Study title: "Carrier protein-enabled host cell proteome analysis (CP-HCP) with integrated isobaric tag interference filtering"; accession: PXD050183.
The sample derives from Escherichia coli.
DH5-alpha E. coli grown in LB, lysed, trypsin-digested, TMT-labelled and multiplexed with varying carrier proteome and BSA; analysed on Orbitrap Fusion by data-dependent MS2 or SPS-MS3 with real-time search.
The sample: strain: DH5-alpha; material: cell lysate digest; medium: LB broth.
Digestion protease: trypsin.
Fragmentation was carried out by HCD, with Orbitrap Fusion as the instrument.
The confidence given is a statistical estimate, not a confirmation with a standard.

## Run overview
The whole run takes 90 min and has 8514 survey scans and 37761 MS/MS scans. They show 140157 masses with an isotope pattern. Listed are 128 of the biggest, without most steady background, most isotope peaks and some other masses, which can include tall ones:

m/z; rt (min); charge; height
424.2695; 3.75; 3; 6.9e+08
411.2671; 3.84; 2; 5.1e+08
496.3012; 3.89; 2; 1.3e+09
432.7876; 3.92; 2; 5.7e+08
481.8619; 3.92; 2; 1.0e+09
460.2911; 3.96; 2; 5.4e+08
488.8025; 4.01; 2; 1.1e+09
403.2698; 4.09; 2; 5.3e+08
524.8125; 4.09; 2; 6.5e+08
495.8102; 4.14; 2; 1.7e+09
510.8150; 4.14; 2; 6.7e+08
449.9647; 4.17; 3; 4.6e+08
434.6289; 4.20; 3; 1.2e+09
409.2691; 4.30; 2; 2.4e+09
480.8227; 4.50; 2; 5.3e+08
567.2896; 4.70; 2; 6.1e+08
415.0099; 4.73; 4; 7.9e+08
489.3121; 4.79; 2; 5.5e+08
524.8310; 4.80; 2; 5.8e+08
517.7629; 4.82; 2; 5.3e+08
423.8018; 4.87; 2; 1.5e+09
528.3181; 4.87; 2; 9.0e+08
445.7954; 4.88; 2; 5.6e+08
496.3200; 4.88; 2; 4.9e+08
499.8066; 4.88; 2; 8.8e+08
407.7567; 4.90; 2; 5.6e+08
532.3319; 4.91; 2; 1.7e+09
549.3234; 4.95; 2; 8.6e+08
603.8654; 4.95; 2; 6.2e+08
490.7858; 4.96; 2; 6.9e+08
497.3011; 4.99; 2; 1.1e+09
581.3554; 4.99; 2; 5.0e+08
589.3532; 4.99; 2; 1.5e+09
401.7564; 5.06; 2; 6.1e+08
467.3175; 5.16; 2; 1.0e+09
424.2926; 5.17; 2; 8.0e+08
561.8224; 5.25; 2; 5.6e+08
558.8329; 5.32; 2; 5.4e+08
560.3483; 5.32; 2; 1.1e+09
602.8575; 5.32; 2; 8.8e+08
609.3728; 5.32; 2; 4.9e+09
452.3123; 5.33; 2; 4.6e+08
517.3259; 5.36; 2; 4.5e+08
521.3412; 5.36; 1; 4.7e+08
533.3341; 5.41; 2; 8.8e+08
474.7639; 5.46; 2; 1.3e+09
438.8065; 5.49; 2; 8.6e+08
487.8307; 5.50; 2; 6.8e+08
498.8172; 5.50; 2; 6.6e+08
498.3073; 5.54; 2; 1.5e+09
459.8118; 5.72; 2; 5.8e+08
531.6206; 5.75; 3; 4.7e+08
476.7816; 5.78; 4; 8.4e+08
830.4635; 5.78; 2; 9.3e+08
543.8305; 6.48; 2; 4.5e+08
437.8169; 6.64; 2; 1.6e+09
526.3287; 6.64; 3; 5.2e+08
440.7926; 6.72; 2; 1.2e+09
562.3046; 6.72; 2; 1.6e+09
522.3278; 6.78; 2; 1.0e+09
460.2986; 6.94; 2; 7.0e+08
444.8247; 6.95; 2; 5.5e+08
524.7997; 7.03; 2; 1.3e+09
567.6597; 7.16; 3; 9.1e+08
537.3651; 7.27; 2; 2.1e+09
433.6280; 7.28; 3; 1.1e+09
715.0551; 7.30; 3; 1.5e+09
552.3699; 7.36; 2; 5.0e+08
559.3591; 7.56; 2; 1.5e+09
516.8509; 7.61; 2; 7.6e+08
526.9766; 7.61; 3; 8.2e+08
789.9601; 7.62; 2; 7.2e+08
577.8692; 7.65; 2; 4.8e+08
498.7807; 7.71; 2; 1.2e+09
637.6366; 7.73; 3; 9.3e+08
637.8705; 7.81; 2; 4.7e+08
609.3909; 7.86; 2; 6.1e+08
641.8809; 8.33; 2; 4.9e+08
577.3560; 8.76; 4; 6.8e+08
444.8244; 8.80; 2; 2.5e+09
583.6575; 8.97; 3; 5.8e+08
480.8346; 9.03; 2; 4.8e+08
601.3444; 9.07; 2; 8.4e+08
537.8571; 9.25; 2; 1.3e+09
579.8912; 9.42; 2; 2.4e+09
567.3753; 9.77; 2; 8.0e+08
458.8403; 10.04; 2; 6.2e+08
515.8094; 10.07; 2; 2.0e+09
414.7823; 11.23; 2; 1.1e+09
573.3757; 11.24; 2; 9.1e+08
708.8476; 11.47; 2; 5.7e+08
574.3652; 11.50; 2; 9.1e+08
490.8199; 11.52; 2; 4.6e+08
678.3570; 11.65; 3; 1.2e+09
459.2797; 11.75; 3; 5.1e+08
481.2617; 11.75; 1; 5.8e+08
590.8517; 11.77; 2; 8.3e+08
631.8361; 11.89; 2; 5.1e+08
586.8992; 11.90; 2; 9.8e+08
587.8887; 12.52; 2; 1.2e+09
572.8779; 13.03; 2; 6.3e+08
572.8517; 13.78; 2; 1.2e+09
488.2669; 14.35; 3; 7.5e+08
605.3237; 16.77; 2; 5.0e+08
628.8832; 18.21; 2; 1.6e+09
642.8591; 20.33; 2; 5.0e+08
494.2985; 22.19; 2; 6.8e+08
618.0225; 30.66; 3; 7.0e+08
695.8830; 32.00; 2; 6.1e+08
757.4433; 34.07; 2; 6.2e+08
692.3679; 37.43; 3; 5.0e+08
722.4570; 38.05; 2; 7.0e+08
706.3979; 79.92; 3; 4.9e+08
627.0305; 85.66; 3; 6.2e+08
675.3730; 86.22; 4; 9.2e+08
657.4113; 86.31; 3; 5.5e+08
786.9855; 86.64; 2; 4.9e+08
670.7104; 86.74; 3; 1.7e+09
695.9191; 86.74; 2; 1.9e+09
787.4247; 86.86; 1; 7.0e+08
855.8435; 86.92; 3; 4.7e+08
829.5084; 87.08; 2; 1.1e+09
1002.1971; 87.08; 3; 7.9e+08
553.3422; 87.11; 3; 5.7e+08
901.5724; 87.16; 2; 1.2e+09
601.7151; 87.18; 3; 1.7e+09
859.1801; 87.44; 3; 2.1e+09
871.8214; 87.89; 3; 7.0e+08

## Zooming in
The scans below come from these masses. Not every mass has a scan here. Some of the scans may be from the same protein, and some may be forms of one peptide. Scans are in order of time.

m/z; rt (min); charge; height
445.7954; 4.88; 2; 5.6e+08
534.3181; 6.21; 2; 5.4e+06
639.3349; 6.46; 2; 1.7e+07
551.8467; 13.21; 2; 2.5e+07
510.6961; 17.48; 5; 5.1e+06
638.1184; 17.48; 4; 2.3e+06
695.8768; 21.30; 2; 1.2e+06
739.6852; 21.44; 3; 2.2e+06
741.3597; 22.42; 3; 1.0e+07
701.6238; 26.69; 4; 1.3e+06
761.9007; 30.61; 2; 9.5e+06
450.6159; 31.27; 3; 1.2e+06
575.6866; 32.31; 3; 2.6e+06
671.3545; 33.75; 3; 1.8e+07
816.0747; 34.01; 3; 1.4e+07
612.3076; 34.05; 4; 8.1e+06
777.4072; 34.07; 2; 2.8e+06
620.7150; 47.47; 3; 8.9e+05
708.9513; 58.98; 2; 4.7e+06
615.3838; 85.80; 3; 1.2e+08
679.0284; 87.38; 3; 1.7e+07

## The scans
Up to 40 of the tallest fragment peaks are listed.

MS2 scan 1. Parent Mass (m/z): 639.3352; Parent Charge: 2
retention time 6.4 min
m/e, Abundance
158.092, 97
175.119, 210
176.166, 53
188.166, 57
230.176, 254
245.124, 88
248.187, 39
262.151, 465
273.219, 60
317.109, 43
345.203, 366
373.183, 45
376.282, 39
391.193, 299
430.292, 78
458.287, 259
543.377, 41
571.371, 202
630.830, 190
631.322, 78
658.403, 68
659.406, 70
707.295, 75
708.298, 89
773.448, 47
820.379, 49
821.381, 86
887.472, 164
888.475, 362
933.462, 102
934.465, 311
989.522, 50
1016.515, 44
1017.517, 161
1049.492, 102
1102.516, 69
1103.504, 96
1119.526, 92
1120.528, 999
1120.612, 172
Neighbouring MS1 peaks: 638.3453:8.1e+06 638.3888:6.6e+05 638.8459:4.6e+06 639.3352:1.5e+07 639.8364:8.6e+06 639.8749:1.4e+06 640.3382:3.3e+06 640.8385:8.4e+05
Labelled peaks: 175.12 is y1, 262.15 is y2, 391.19 is y3, 707.30 is y6, 820.38 is y7, 933.46 is y8, 345.20 is b1, 458.29 is b2, 571.37 is b3, 658.40 is b4, 887.47 is b6, 1016.52 is b7, 158.09 is y1-NH3, 245.12 is y2-NH3, 373.18 is y3-H2O, 430.29 is a2, 543.38 is a3, 630.83 is p-NH3^2+, 317.11 is int(SND)
First choice: [TMT6plex]-DLISNDESR 99%
Protein: a variant or close relative of Lysine--tRNA ligase, heat inducible (lysU, P0A8N6)

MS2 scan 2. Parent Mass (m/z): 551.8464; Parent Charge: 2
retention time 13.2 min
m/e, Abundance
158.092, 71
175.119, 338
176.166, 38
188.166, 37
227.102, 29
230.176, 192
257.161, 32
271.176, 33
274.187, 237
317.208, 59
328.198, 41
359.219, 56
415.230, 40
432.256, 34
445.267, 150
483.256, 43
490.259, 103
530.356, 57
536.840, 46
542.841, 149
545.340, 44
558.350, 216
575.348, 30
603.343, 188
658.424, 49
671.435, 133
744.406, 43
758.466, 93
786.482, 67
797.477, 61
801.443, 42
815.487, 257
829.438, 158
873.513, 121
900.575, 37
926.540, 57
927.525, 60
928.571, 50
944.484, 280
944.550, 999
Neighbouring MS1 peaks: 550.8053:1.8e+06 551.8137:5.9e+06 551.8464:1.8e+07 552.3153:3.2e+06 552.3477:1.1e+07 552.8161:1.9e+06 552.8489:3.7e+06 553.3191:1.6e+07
Labelled peaks: 175.12 is y1, 432.26 is y4, 545.34 is y5, 658.42 is y6, 786.48 is y7, 317.21 is b1, 445.27 is b2, 558.35 is b3, 671.44 is b4, 758.47 is b5, 815.49 is b6, 928.57 is b7, 158.09 is y1-NH3, 271.18 is y2-NH3, 328.20 is y3-NH3, 415.23 is y4-NH3, 797.48 is b6-H2O, 530.36 is a3, 900.58 is a7, 542.84 is p-H2O^2+
First choice: [TMT6plex]-SQILSGIR 99%
Protein: a variant or close relative of Lysine--tRNA ligase, heat inducible (lysU, P0A8N6)

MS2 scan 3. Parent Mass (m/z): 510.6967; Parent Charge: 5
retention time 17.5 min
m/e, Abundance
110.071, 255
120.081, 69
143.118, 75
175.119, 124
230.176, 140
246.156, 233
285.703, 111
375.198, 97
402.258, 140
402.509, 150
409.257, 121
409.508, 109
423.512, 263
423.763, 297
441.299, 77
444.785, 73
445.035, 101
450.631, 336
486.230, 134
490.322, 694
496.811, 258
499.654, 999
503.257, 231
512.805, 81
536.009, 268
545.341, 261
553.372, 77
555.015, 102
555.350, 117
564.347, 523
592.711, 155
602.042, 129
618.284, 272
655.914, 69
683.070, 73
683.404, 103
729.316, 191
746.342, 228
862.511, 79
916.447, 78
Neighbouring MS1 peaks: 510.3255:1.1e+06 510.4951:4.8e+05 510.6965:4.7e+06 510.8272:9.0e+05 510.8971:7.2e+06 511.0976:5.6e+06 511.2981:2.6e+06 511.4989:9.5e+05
Labelled peaks: 175.12 is y1, 246.16 is y2, 375.20 is y3, 503.26 is y4, 618.28 is y5, 746.34 is y6, 916.45 is y8, 285.70 is b3^2+, 496.81 is b7^2+, 450.63 is b8^3+, 499.65 is b9^3+, 545.34 is b10^3+, 564.35 is b11^3+, 602.04 is b12^3+, 683.07 is b14^3+, 486.23 is y4-NH3, 729.32 is y6-NH3, 553.37 is b3-NH3, 110.07 is Imm-H, 120.08 is Imm-F, 683.40 is b14^3+ 13C
First choice: [TMT6plex]-ALRPLPDK[TMT6plex]FHGLQDQEAR 99%
Protein: a variant or close relative of Lysine--tRNA ligase, heat inducible (lysU, P0A8N6)

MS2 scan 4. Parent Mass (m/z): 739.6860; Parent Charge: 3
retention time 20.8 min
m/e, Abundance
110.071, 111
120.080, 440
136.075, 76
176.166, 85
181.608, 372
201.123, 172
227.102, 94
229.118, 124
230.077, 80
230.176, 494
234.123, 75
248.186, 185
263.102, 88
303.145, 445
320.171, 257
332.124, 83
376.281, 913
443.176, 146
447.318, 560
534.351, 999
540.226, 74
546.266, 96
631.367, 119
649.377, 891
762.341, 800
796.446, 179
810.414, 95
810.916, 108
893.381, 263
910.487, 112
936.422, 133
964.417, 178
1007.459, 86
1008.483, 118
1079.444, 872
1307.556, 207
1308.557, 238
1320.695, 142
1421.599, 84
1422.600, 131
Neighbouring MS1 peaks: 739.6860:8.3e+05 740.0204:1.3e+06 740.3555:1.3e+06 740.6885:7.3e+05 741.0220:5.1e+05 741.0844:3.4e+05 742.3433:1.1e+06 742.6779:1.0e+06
Labelled peaks: 649.38 is y4, 796.45 is y5, 910.49 is y6, 320.17 is b2, 546.27 is b4, 762.34 is b6, 893.38 is b7, 964.42 is b8, 1079.44 is b9, 540.23 is b9^2+, 1307.56 is b11, 1421.60 is b12, 631.37 is y4-H2O, 1008.48 is y7-NH3, 303.15 is b2-NH3, 936.42 is a8, 201.12 is int(DL-CO), 227.10 is int(PE), 229.12 is int(DL), 230.08 is int(DN), 263.10 is int(FD), 443.18 is int(PETD), 120.08 is Imm-F, 136.08 is Imm-Y, 1308.56 is b11 13C, 1422.60 is b12 13C
First choice: YRPETDMADLDNFDSAK[TMT6plex] 99%
Protein: a variant or close relative of Lysine--tRNA ligase, heat inducible (lysU, P0A8N6)

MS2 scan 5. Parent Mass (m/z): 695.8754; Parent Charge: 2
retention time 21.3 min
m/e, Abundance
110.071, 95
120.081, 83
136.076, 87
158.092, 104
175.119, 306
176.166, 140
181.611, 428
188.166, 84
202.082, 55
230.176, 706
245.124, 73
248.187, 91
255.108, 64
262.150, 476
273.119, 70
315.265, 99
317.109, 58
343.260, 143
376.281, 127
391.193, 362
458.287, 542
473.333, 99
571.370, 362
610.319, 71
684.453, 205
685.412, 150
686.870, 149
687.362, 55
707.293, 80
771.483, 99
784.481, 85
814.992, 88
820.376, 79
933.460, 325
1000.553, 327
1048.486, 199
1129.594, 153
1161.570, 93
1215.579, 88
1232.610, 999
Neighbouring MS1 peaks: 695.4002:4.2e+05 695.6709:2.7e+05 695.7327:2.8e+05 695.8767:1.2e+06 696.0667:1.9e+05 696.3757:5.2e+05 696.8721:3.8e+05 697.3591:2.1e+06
Compared with scan 1, the neutral mass is about 113.08 Da heavier. The peaks in common include scan 1's y1, y2, y3, y6, y7 and y8. Moved by the same mass: that scan's b1 to 458.29 (b2 here), b2 to 571.37 (b3 here), b3 to 684.45 (b4 here), b4 to 771.48 (b5 here), b6 to 1000.55 (b7 here).
Labelled peaks: 175.12 is y1, 262.15 is y2, 391.19 is y3, 707.29 is y6, 820.38 is y7, 933.46 is y8, 1048.49 is y9, 343.26 is b1, 458.29 is b2, 571.37 is b3, 684.45 is b4, 771.48 is b5, 1000.55 is b7, 1129.59 is b8, 158.09 is y1-NH3, 245.12 is y2-NH3, 315.27 is a1, 686.87 is p-H2O^2+, 687.36 is p-NH3^2+, 202.08 is int(SN), 317.11 is int(SND)
First choice: [TMT6plex]-LDLISNDESR 99%
Protein: a variant or close relative of Lysine--tRNA ligase, heat inducible (lysU, P0A8N6)

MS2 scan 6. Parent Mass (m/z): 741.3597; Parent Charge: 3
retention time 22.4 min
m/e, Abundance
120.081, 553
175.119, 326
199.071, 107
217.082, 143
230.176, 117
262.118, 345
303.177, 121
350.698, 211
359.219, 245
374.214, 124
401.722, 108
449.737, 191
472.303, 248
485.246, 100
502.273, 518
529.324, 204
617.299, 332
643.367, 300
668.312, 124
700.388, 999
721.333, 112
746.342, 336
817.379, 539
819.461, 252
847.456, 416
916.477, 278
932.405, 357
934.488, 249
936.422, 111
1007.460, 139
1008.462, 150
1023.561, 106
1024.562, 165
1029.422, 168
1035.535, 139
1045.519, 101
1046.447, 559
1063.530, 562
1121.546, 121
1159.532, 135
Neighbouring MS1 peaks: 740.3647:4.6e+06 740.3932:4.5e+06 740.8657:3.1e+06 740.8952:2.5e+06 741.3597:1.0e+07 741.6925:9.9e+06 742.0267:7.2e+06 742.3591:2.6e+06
Labelled peaks: 175.12 is y1, 303.18 is y2, 374.21 is y3, 502.27 is y4, 617.30 is y5, 746.34 is y6, 817.38 is y7, 932.41 is y8, 1046.45 is y9, 1159.53 is y10, 643.37 is b4, 700.39 is b5, 847.46 is b6, 934.49 is b7, 1063.53 is b8, 485.25 is y4-NH3, 1029.42 is y9-NH3, 916.48 is b7-H2O, 1045.52 is b8-H2O, 1035.54 is a8, 199.07 is int(SE-H2O), 217.08 is int(SE), 120.08 is Imm-F
First choice: [TMT6plex]-EIGNGFSELNDAEDQAQR 99%
Protein: a variant or close relative of Lysine--tRNA ligase, heat inducible (lysU, P0A8N6)

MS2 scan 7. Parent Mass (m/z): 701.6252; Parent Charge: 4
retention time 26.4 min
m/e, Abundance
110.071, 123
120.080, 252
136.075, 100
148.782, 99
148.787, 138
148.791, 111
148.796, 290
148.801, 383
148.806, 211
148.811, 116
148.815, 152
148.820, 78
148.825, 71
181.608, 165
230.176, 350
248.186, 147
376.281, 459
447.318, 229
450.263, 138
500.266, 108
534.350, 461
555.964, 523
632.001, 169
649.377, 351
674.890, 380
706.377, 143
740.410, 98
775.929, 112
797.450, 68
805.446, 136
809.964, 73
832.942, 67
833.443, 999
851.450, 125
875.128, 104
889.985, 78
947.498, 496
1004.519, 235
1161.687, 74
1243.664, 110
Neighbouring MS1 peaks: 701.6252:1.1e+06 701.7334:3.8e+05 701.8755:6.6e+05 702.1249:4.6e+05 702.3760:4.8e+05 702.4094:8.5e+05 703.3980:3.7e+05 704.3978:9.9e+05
Labelled peaks: 376.28 is y1, 447.32 is y2, 534.35 is y3, 649.38 is y4, 674.89 is b7^2+, 450.26 is b7^3+, 740.41 is b8^2+, 775.93 is b9^2+, 833.44 is b10^2+, 555.96 is b10^3+, 889.99 is b11^2+, 947.50 is b12^2+, 632.00 is b12^3+, 1004.52 is b13^2+, 120.08 is Imm-F, 136.08 is Imm-Y
First choice: [TMT6plex]-K[TMT6plex]YRPETDMADLDNFDSAK[TMT6plex] 99%
Protein: a variant or close relative of Lysine--tRNA ligase, heat inducible (lysU, P0A8N6)

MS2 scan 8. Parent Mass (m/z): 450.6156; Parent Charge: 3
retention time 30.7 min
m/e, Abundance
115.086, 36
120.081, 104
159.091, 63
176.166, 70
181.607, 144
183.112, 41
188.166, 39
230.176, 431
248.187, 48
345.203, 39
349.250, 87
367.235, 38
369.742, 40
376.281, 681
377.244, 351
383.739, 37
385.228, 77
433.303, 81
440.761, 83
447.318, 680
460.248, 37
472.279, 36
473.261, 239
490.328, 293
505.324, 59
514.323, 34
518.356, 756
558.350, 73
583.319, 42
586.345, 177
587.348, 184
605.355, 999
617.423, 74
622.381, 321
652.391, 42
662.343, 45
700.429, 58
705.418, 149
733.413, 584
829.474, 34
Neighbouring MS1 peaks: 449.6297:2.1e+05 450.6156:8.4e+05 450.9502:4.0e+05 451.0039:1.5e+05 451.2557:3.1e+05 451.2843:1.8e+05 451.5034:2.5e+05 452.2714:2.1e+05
Labelled peaks: 376.28 is y1, 447.32 is y2, 518.36 is y3, 617.42 is y4, 377.24 is b1, 490.33 is b2, 605.36 is b3, 733.41 is b4, 587.35 is b3-H2O, 349.25 is a1, 705.42 is a4, 120.08 is Imm-F
First choice: [TMT6plex]-FLDQVAAK[TMT6plex] 99%
Protein: a variant or close relative of Lysine--tRNA ligase, heat inducible (lysU, P0A8N6)

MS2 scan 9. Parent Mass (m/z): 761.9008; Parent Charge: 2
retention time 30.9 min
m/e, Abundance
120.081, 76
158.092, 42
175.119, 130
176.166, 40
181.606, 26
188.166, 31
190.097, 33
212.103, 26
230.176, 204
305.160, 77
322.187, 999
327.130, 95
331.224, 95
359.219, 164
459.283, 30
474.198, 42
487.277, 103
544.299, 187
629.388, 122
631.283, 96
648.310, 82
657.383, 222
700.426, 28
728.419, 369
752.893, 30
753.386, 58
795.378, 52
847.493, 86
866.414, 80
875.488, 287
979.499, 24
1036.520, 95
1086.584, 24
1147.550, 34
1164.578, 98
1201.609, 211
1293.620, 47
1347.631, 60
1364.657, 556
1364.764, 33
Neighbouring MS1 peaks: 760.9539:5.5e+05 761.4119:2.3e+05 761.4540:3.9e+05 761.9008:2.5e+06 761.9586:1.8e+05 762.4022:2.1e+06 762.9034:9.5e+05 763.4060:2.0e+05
Labelled peaks: 175.12 is y1, 322.19 is y2, 648.31 is y5, 795.38 is y6, 866.41 is y7, 979.50 is y8, 1036.52 is y9, 1164.58 is y10, 359.22 is b1, 487.28 is b2, 544.30 is b3, 657.38 is b4, 728.42 is b5, 875.49 is b6, 1086.58 is b8, 1201.61 is b9, 158.09 is y1-NH3, 305.16 is y2-NH3, 631.28 is y5-NH3, 1147.55 is y10-NH3, 331.22 is a1, 459.28 is a2, 847.49 is a6, 752.89 is p-H2O^2+, 753.39 is p-NH3^2+, 212.10 is int(PN), 327.13 is int(PND), 474.20 is int(FPND), 120.08 is Imm-F
First choice: [TMT6plex]-EQGIAFPNDFR 99%
Protein: a variant or close relative of Lysine--tRNA ligase, heat inducible (lysU, P0A8N6)

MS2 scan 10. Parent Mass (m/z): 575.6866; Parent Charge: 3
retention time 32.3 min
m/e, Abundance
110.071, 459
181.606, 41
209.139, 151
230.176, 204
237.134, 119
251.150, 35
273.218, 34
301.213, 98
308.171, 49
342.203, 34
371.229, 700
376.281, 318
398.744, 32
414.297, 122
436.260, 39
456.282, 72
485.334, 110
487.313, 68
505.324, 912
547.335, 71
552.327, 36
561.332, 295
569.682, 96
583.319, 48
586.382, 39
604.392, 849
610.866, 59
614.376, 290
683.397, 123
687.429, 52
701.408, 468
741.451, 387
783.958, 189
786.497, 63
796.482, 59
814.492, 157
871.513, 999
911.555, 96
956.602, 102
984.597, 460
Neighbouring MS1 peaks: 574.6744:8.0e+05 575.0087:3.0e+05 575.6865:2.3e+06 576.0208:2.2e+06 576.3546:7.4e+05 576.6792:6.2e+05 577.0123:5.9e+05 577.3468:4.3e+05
Labelled peaks: 376.28 is y1, 505.32 is y2, 604.39 is y3, 741.45 is y4, 371.23 is y4^2+, 911.56 is y6, 456.28 is y6^2+, 301.21 is b1, 414.30 is b2, 485.33 is b3, 614.38 is b4, 701.41 is b5, 814.49 is b6, 871.51 is b7, 984.60 is b8, 561.33 is b9^2+, 610.87 is b10^2+, 487.31 is y2-H2O, 586.38 is y3-H2O, 547.34 is y8-H2O^2+, 683.40 is b5-H2O, 796.48 is b6-H2O, 552.33 is b9-H2O^2+, 273.22 is a1, 786.50 is a6, 956.60 is a8, 569.68 is p-H2O^3+, 209.14 is int(HV-CO), 237.13 is int(HV), 251.15 is int(IH), 308.17 is int(GIH), 110.07 is Imm-H
First choice: [TMT6plex]-AIAESIGIHVEK[TMT6plex] 99%
Protein: a variant or close relative of Lysine--tRNA ligase, heat inducible (lysU, P0A8N6)

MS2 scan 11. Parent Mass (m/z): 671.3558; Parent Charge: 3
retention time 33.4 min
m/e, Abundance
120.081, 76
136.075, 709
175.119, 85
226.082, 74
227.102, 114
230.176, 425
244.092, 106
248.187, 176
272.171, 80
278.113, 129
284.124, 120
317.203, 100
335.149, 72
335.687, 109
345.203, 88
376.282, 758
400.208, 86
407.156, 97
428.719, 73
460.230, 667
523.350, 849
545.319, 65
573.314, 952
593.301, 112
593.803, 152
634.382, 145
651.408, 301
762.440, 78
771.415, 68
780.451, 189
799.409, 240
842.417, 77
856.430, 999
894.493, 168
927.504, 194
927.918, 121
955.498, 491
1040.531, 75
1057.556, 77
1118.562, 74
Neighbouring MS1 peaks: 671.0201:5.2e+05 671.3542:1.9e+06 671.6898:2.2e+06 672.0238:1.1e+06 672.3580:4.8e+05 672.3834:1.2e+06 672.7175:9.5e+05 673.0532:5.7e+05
Labelled peaks: 376.28 is y1, 523.35 is y2, 651.41 is y3, 780.45 is y4, 894.49 is y5, 1057.56 is y6, 345.20 is b1, 460.23 is b2, 573.31 is b3, 799.41 is b5, 856.43 is b6, 955.50 is b7, 1118.56 is b8, 634.38 is y3-NH3, 762.44 is y4-H2O, 1040.53 is y6-NH3, 317.20 is a1, 545.32 is a3, 771.42 is a5, 927.50 is a7, 226.08 is int(NE-H2O), 227.10 is int(PE), 244.09 is int(NE), 278.11 is int(YN), 284.12 is int(PEG), 407.16 is int(YNE), 120.08 is Imm-F, 136.08 is Imm-Y
First choice: [TMT6plex]-DDLPEGVYNEQFK[TMT6plex] 99%
Protein: a variant or close relative of Lysine--tRNA ligase, heat inducible (lysU, P0A8N6)

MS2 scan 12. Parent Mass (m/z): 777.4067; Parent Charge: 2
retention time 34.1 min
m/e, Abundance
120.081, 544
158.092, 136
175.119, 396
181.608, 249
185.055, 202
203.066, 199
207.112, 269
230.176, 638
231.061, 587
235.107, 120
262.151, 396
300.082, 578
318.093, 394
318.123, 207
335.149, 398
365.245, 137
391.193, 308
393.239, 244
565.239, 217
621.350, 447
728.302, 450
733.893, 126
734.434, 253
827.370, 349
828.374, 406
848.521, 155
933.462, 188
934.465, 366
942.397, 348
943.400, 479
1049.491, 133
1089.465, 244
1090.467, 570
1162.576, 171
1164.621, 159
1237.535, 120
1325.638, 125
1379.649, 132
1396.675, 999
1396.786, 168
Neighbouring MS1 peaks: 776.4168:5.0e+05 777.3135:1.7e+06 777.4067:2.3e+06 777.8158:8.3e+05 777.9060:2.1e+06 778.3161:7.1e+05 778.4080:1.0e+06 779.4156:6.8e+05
Compared with scan 5, this peptide measures about 163.06 Da heavier. The peaks in common include that scan's y1, y2, y3 and y8. Shifted by that mass: scan 5's b2 to 621.35 (b3 here), b3 to 734.43 (b4 here).
Labelled peaks: 175.12 is y1, 262.15 is y2, 391.19 is y3, 933.46 is y8, 621.35 is b3, 734.43 is b4, 158.09 is y1-NH3
First choice: [TMT6plex]-YLDLISNDESR 99%
Protein: a variant or close relative of Lysine--tRNA ligase, heat inducible (lysU, P0A8N6)

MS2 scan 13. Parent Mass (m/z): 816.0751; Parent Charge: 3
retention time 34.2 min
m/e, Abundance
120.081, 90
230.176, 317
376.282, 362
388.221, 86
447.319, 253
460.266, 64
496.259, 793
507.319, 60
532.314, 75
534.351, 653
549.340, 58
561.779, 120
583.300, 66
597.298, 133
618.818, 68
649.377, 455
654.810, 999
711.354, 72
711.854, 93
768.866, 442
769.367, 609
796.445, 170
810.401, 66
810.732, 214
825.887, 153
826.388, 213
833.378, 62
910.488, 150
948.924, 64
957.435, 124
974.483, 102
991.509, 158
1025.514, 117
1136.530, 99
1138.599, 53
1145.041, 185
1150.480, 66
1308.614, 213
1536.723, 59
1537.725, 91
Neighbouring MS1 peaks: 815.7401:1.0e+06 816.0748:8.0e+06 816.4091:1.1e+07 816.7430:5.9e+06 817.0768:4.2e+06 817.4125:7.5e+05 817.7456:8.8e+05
Compared with scan 4, the neutral mass is about 229.17 Da heavier. Shared peaks include that scan's y4, y5 and y6. Moved by the same mass, divided by the ion's charge: scan 4's b2 to 549.34, b6 to 991.51, b9 to 1308.61, b9^2+ to 654.81, b11 to 1536.72.
Labelled peaks: 376.28 is y1, 447.32 is y2, 534.35 is y3, 649.38 is y4, 796.45 is y5, 910.49 is y6, 1025.51 is y7, 1138.60 is y8, 549.34 is b2, 388.22 is b4^2+, 991.51 is b6, 496.26 is b6^2+, 561.78 is b7^2+, 597.30 is b8^2+, 1308.61 is b9, 654.81 is b9^2+, 711.35 is b10^2+, 1536.72 is b11, 768.87 is b11^2+, 825.89 is b12^2+, 532.31 is b2-NH3, 974.48 is b6-NH3, 810.40 is p-NH3^3+, 120.08 is Imm-F, 711.85 is b10^2+ 13C, 769.37 is b11^2+ 13C, 826.39 is b12^2+ 13C, 1537.73 is b11 13C
First choice: [TMT6plex]-YRPETDMADLDNFDSAK[TMT6plex] 99%
Protein: a variant or close relative of Lysine--tRNA ligase, heat inducible (lysU, P0A8N6)

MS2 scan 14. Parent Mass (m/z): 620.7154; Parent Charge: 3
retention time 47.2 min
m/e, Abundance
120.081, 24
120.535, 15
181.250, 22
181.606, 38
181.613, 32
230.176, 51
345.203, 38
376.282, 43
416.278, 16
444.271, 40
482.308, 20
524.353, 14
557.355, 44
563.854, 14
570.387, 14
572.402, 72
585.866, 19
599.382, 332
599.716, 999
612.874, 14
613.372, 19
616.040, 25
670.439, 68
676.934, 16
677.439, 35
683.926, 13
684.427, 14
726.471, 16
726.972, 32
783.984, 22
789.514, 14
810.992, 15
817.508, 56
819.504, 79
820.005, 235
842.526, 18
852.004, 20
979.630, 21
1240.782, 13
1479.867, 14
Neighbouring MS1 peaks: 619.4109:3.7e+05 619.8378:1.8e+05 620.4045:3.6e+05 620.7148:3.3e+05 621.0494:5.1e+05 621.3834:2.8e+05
Labelled peaks: 376.28 is y1, 572.40 is y3, 345.20 is b1, 444.27 is b2, 557.36 is b3, 670.44 is b4, 817.51 is b5, 979.63 is y7-CH4SO, 416.28 is a2, 789.51 is a5, 599.38 is p-CH4SO^3+, 120.08 is Imm-F
First choice: [TMT6plex]-DVILFPAM[Oxidation]RPVK[TMT6plex] 98%
Protein: a variant or close relative of Lysine--tRNA ligase, heat inducible (lysU, P0A8N6)

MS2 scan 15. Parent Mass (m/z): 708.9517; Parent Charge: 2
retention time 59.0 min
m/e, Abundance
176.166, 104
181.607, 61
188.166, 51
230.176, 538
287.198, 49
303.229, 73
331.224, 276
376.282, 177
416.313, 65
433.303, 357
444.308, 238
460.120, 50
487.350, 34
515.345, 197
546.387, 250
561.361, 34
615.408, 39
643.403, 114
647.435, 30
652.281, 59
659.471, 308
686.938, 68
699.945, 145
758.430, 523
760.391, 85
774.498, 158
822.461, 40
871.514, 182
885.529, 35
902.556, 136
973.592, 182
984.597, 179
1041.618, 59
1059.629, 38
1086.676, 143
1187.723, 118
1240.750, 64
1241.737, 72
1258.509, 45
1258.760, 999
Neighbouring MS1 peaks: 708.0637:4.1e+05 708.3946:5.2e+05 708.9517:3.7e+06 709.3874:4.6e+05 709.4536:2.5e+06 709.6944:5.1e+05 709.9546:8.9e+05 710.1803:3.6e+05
Labelled peaks: 376.28 is y1, 433.30 is y2, 546.39 is y3, 659.47 is y4, 774.50 is y5, 902.56 is y6, 973.59 is y7, 1086.68 is y8, 331.22 is b1, 444.31 is b2, 515.35 is b3, 643.40 is b4, 758.43 is b5, 871.51 is b6, 984.60 is b7, 1041.62 is b8, 885.53 is y6-NH3, 303.23 is a1, 416.31 is a2, 487.35 is a3, 615.41 is a4, 699.95 is p-H2O^2+
First choice: [TMT6plex]-TLAQDILGK[TMT6plex] 99%
Protein: a variant or close relative of Lysine--tRNA ligase, heat inducible (lysU, P0A8N6)

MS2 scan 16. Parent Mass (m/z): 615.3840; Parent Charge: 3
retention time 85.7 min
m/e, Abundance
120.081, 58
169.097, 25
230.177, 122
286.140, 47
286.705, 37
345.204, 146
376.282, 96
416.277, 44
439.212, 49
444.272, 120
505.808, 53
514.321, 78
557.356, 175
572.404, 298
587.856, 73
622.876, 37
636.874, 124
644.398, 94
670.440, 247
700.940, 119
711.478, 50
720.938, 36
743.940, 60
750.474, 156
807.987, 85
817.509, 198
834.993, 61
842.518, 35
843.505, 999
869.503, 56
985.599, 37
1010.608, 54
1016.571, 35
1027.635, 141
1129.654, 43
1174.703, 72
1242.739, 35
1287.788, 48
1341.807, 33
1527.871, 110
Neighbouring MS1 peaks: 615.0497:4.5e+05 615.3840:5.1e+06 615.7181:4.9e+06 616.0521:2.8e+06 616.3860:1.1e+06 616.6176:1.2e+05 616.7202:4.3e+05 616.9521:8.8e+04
Against scan 14, this peptide measures about 15.99 Da lighter. Shared peaks include scan 14's b1, b2, b3, b4, b5, y1 and y3.
Labelled peaks: 376.28 is y1, 572.40 is y3, 286.71 is y3^2+, 1027.64 is y7, 514.32 is y7^2+, 1174.70 is y8, 587.86 is y8^2+, 1287.79 is y9, 644.40 is y9^2+, 700.94 is y10^2+, 750.47 is y11^2+, 345.20 is b1, 444.27 is b2, 557.36 is b3, 670.44 is b4, 817.51 is b5, 985.60 is b7, 636.87 is b9^2+, 711.48 is y4-NH3, 842.52 is y5-NH3, 1010.61 is y7-NH3, 505.81 is y7-NH3^2+, 416.28 is a2, 169.10 is int(PA), 120.08 is Imm-F
First choice: [TMT6plex]-DVILFPAMRPVK[TMT6plex] 99%
Protein: a variant or close relative of Lysine--tRNA ligase, heat inducible (lysU, P0A8N6)

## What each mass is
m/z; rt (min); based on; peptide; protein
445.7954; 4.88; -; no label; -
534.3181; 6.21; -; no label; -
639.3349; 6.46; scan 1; [TMT6plex]-DLISNDESR; a variant or close relative of lysU
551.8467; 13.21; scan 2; [TMT6plex]-SQILSGIR; a variant or close relative of lysU
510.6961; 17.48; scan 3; [TMT6plex]-ALRPLPDK[TMT6plex]FHGLQDQEAR; a variant or close relative of lysU
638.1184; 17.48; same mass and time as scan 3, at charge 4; [TMT6plex]-ALRPLPDK[TMT6plex]FHGLQDQEAR; a variant or close relative of lysU
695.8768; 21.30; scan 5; [TMT6plex]-LDLISNDESR; a variant or close relative of lysU
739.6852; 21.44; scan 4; YRPETDMADLDNFDSAK[TMT6plex]; a variant or close relative of lysU
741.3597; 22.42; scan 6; [TMT6plex]-EIGNGFSELNDAEDQAQR; a variant or close relative of lysU
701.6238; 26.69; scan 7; [TMT6plex]-K[TMT6plex]YRPETDMADLDNFDSAK[TMT6plex]; a variant or close relative of lysU
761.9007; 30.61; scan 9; [TMT6plex]-EQGIAFPNDFR; a variant or close relative of lysU
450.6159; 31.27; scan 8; [TMT6plex]-FLDQVAAK[TMT6plex]; a variant or close relative of lysU
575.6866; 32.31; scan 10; [TMT6plex]-AIAESIGIHVEK[TMT6plex]; a variant or close relative of lysU
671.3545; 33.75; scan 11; [TMT6plex]-DDLPEGVYNEQFK[TMT6plex]; a variant or close relative of lysU
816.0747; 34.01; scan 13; [TMT6plex]-YRPETDMADLDNFDSAK[TMT6plex]; a variant or close relative of lysU
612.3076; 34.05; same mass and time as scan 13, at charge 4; [TMT6plex]-YRPETDMADLDNFDSAK[TMT6plex]; a variant or close relative of lysU
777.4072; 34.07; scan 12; [TMT6plex]-YLDLISNDESR; a variant or close relative of lysU
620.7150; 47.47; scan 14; [TMT6plex]-DVILFPAM[Oxidation]RPVK[TMT6plex]; a variant or close relative of lysU
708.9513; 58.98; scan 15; [TMT6plex]-TLAQDILGK[TMT6plex]; a variant or close relative of lysU
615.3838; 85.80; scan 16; [TMT6plex]-DVILFPAMRPVK[TMT6plex]; a variant or close relative of lysU
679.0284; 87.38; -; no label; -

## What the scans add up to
- Scans 1, 2, 3, 4, 5, 6, 7, 8, 9, 10, 11, 12, 13, 14, 15 and 16: 14 peptides of Lysine--tRNA ligase, heat inducible (lysU, P0A8N6) or of its close relatives.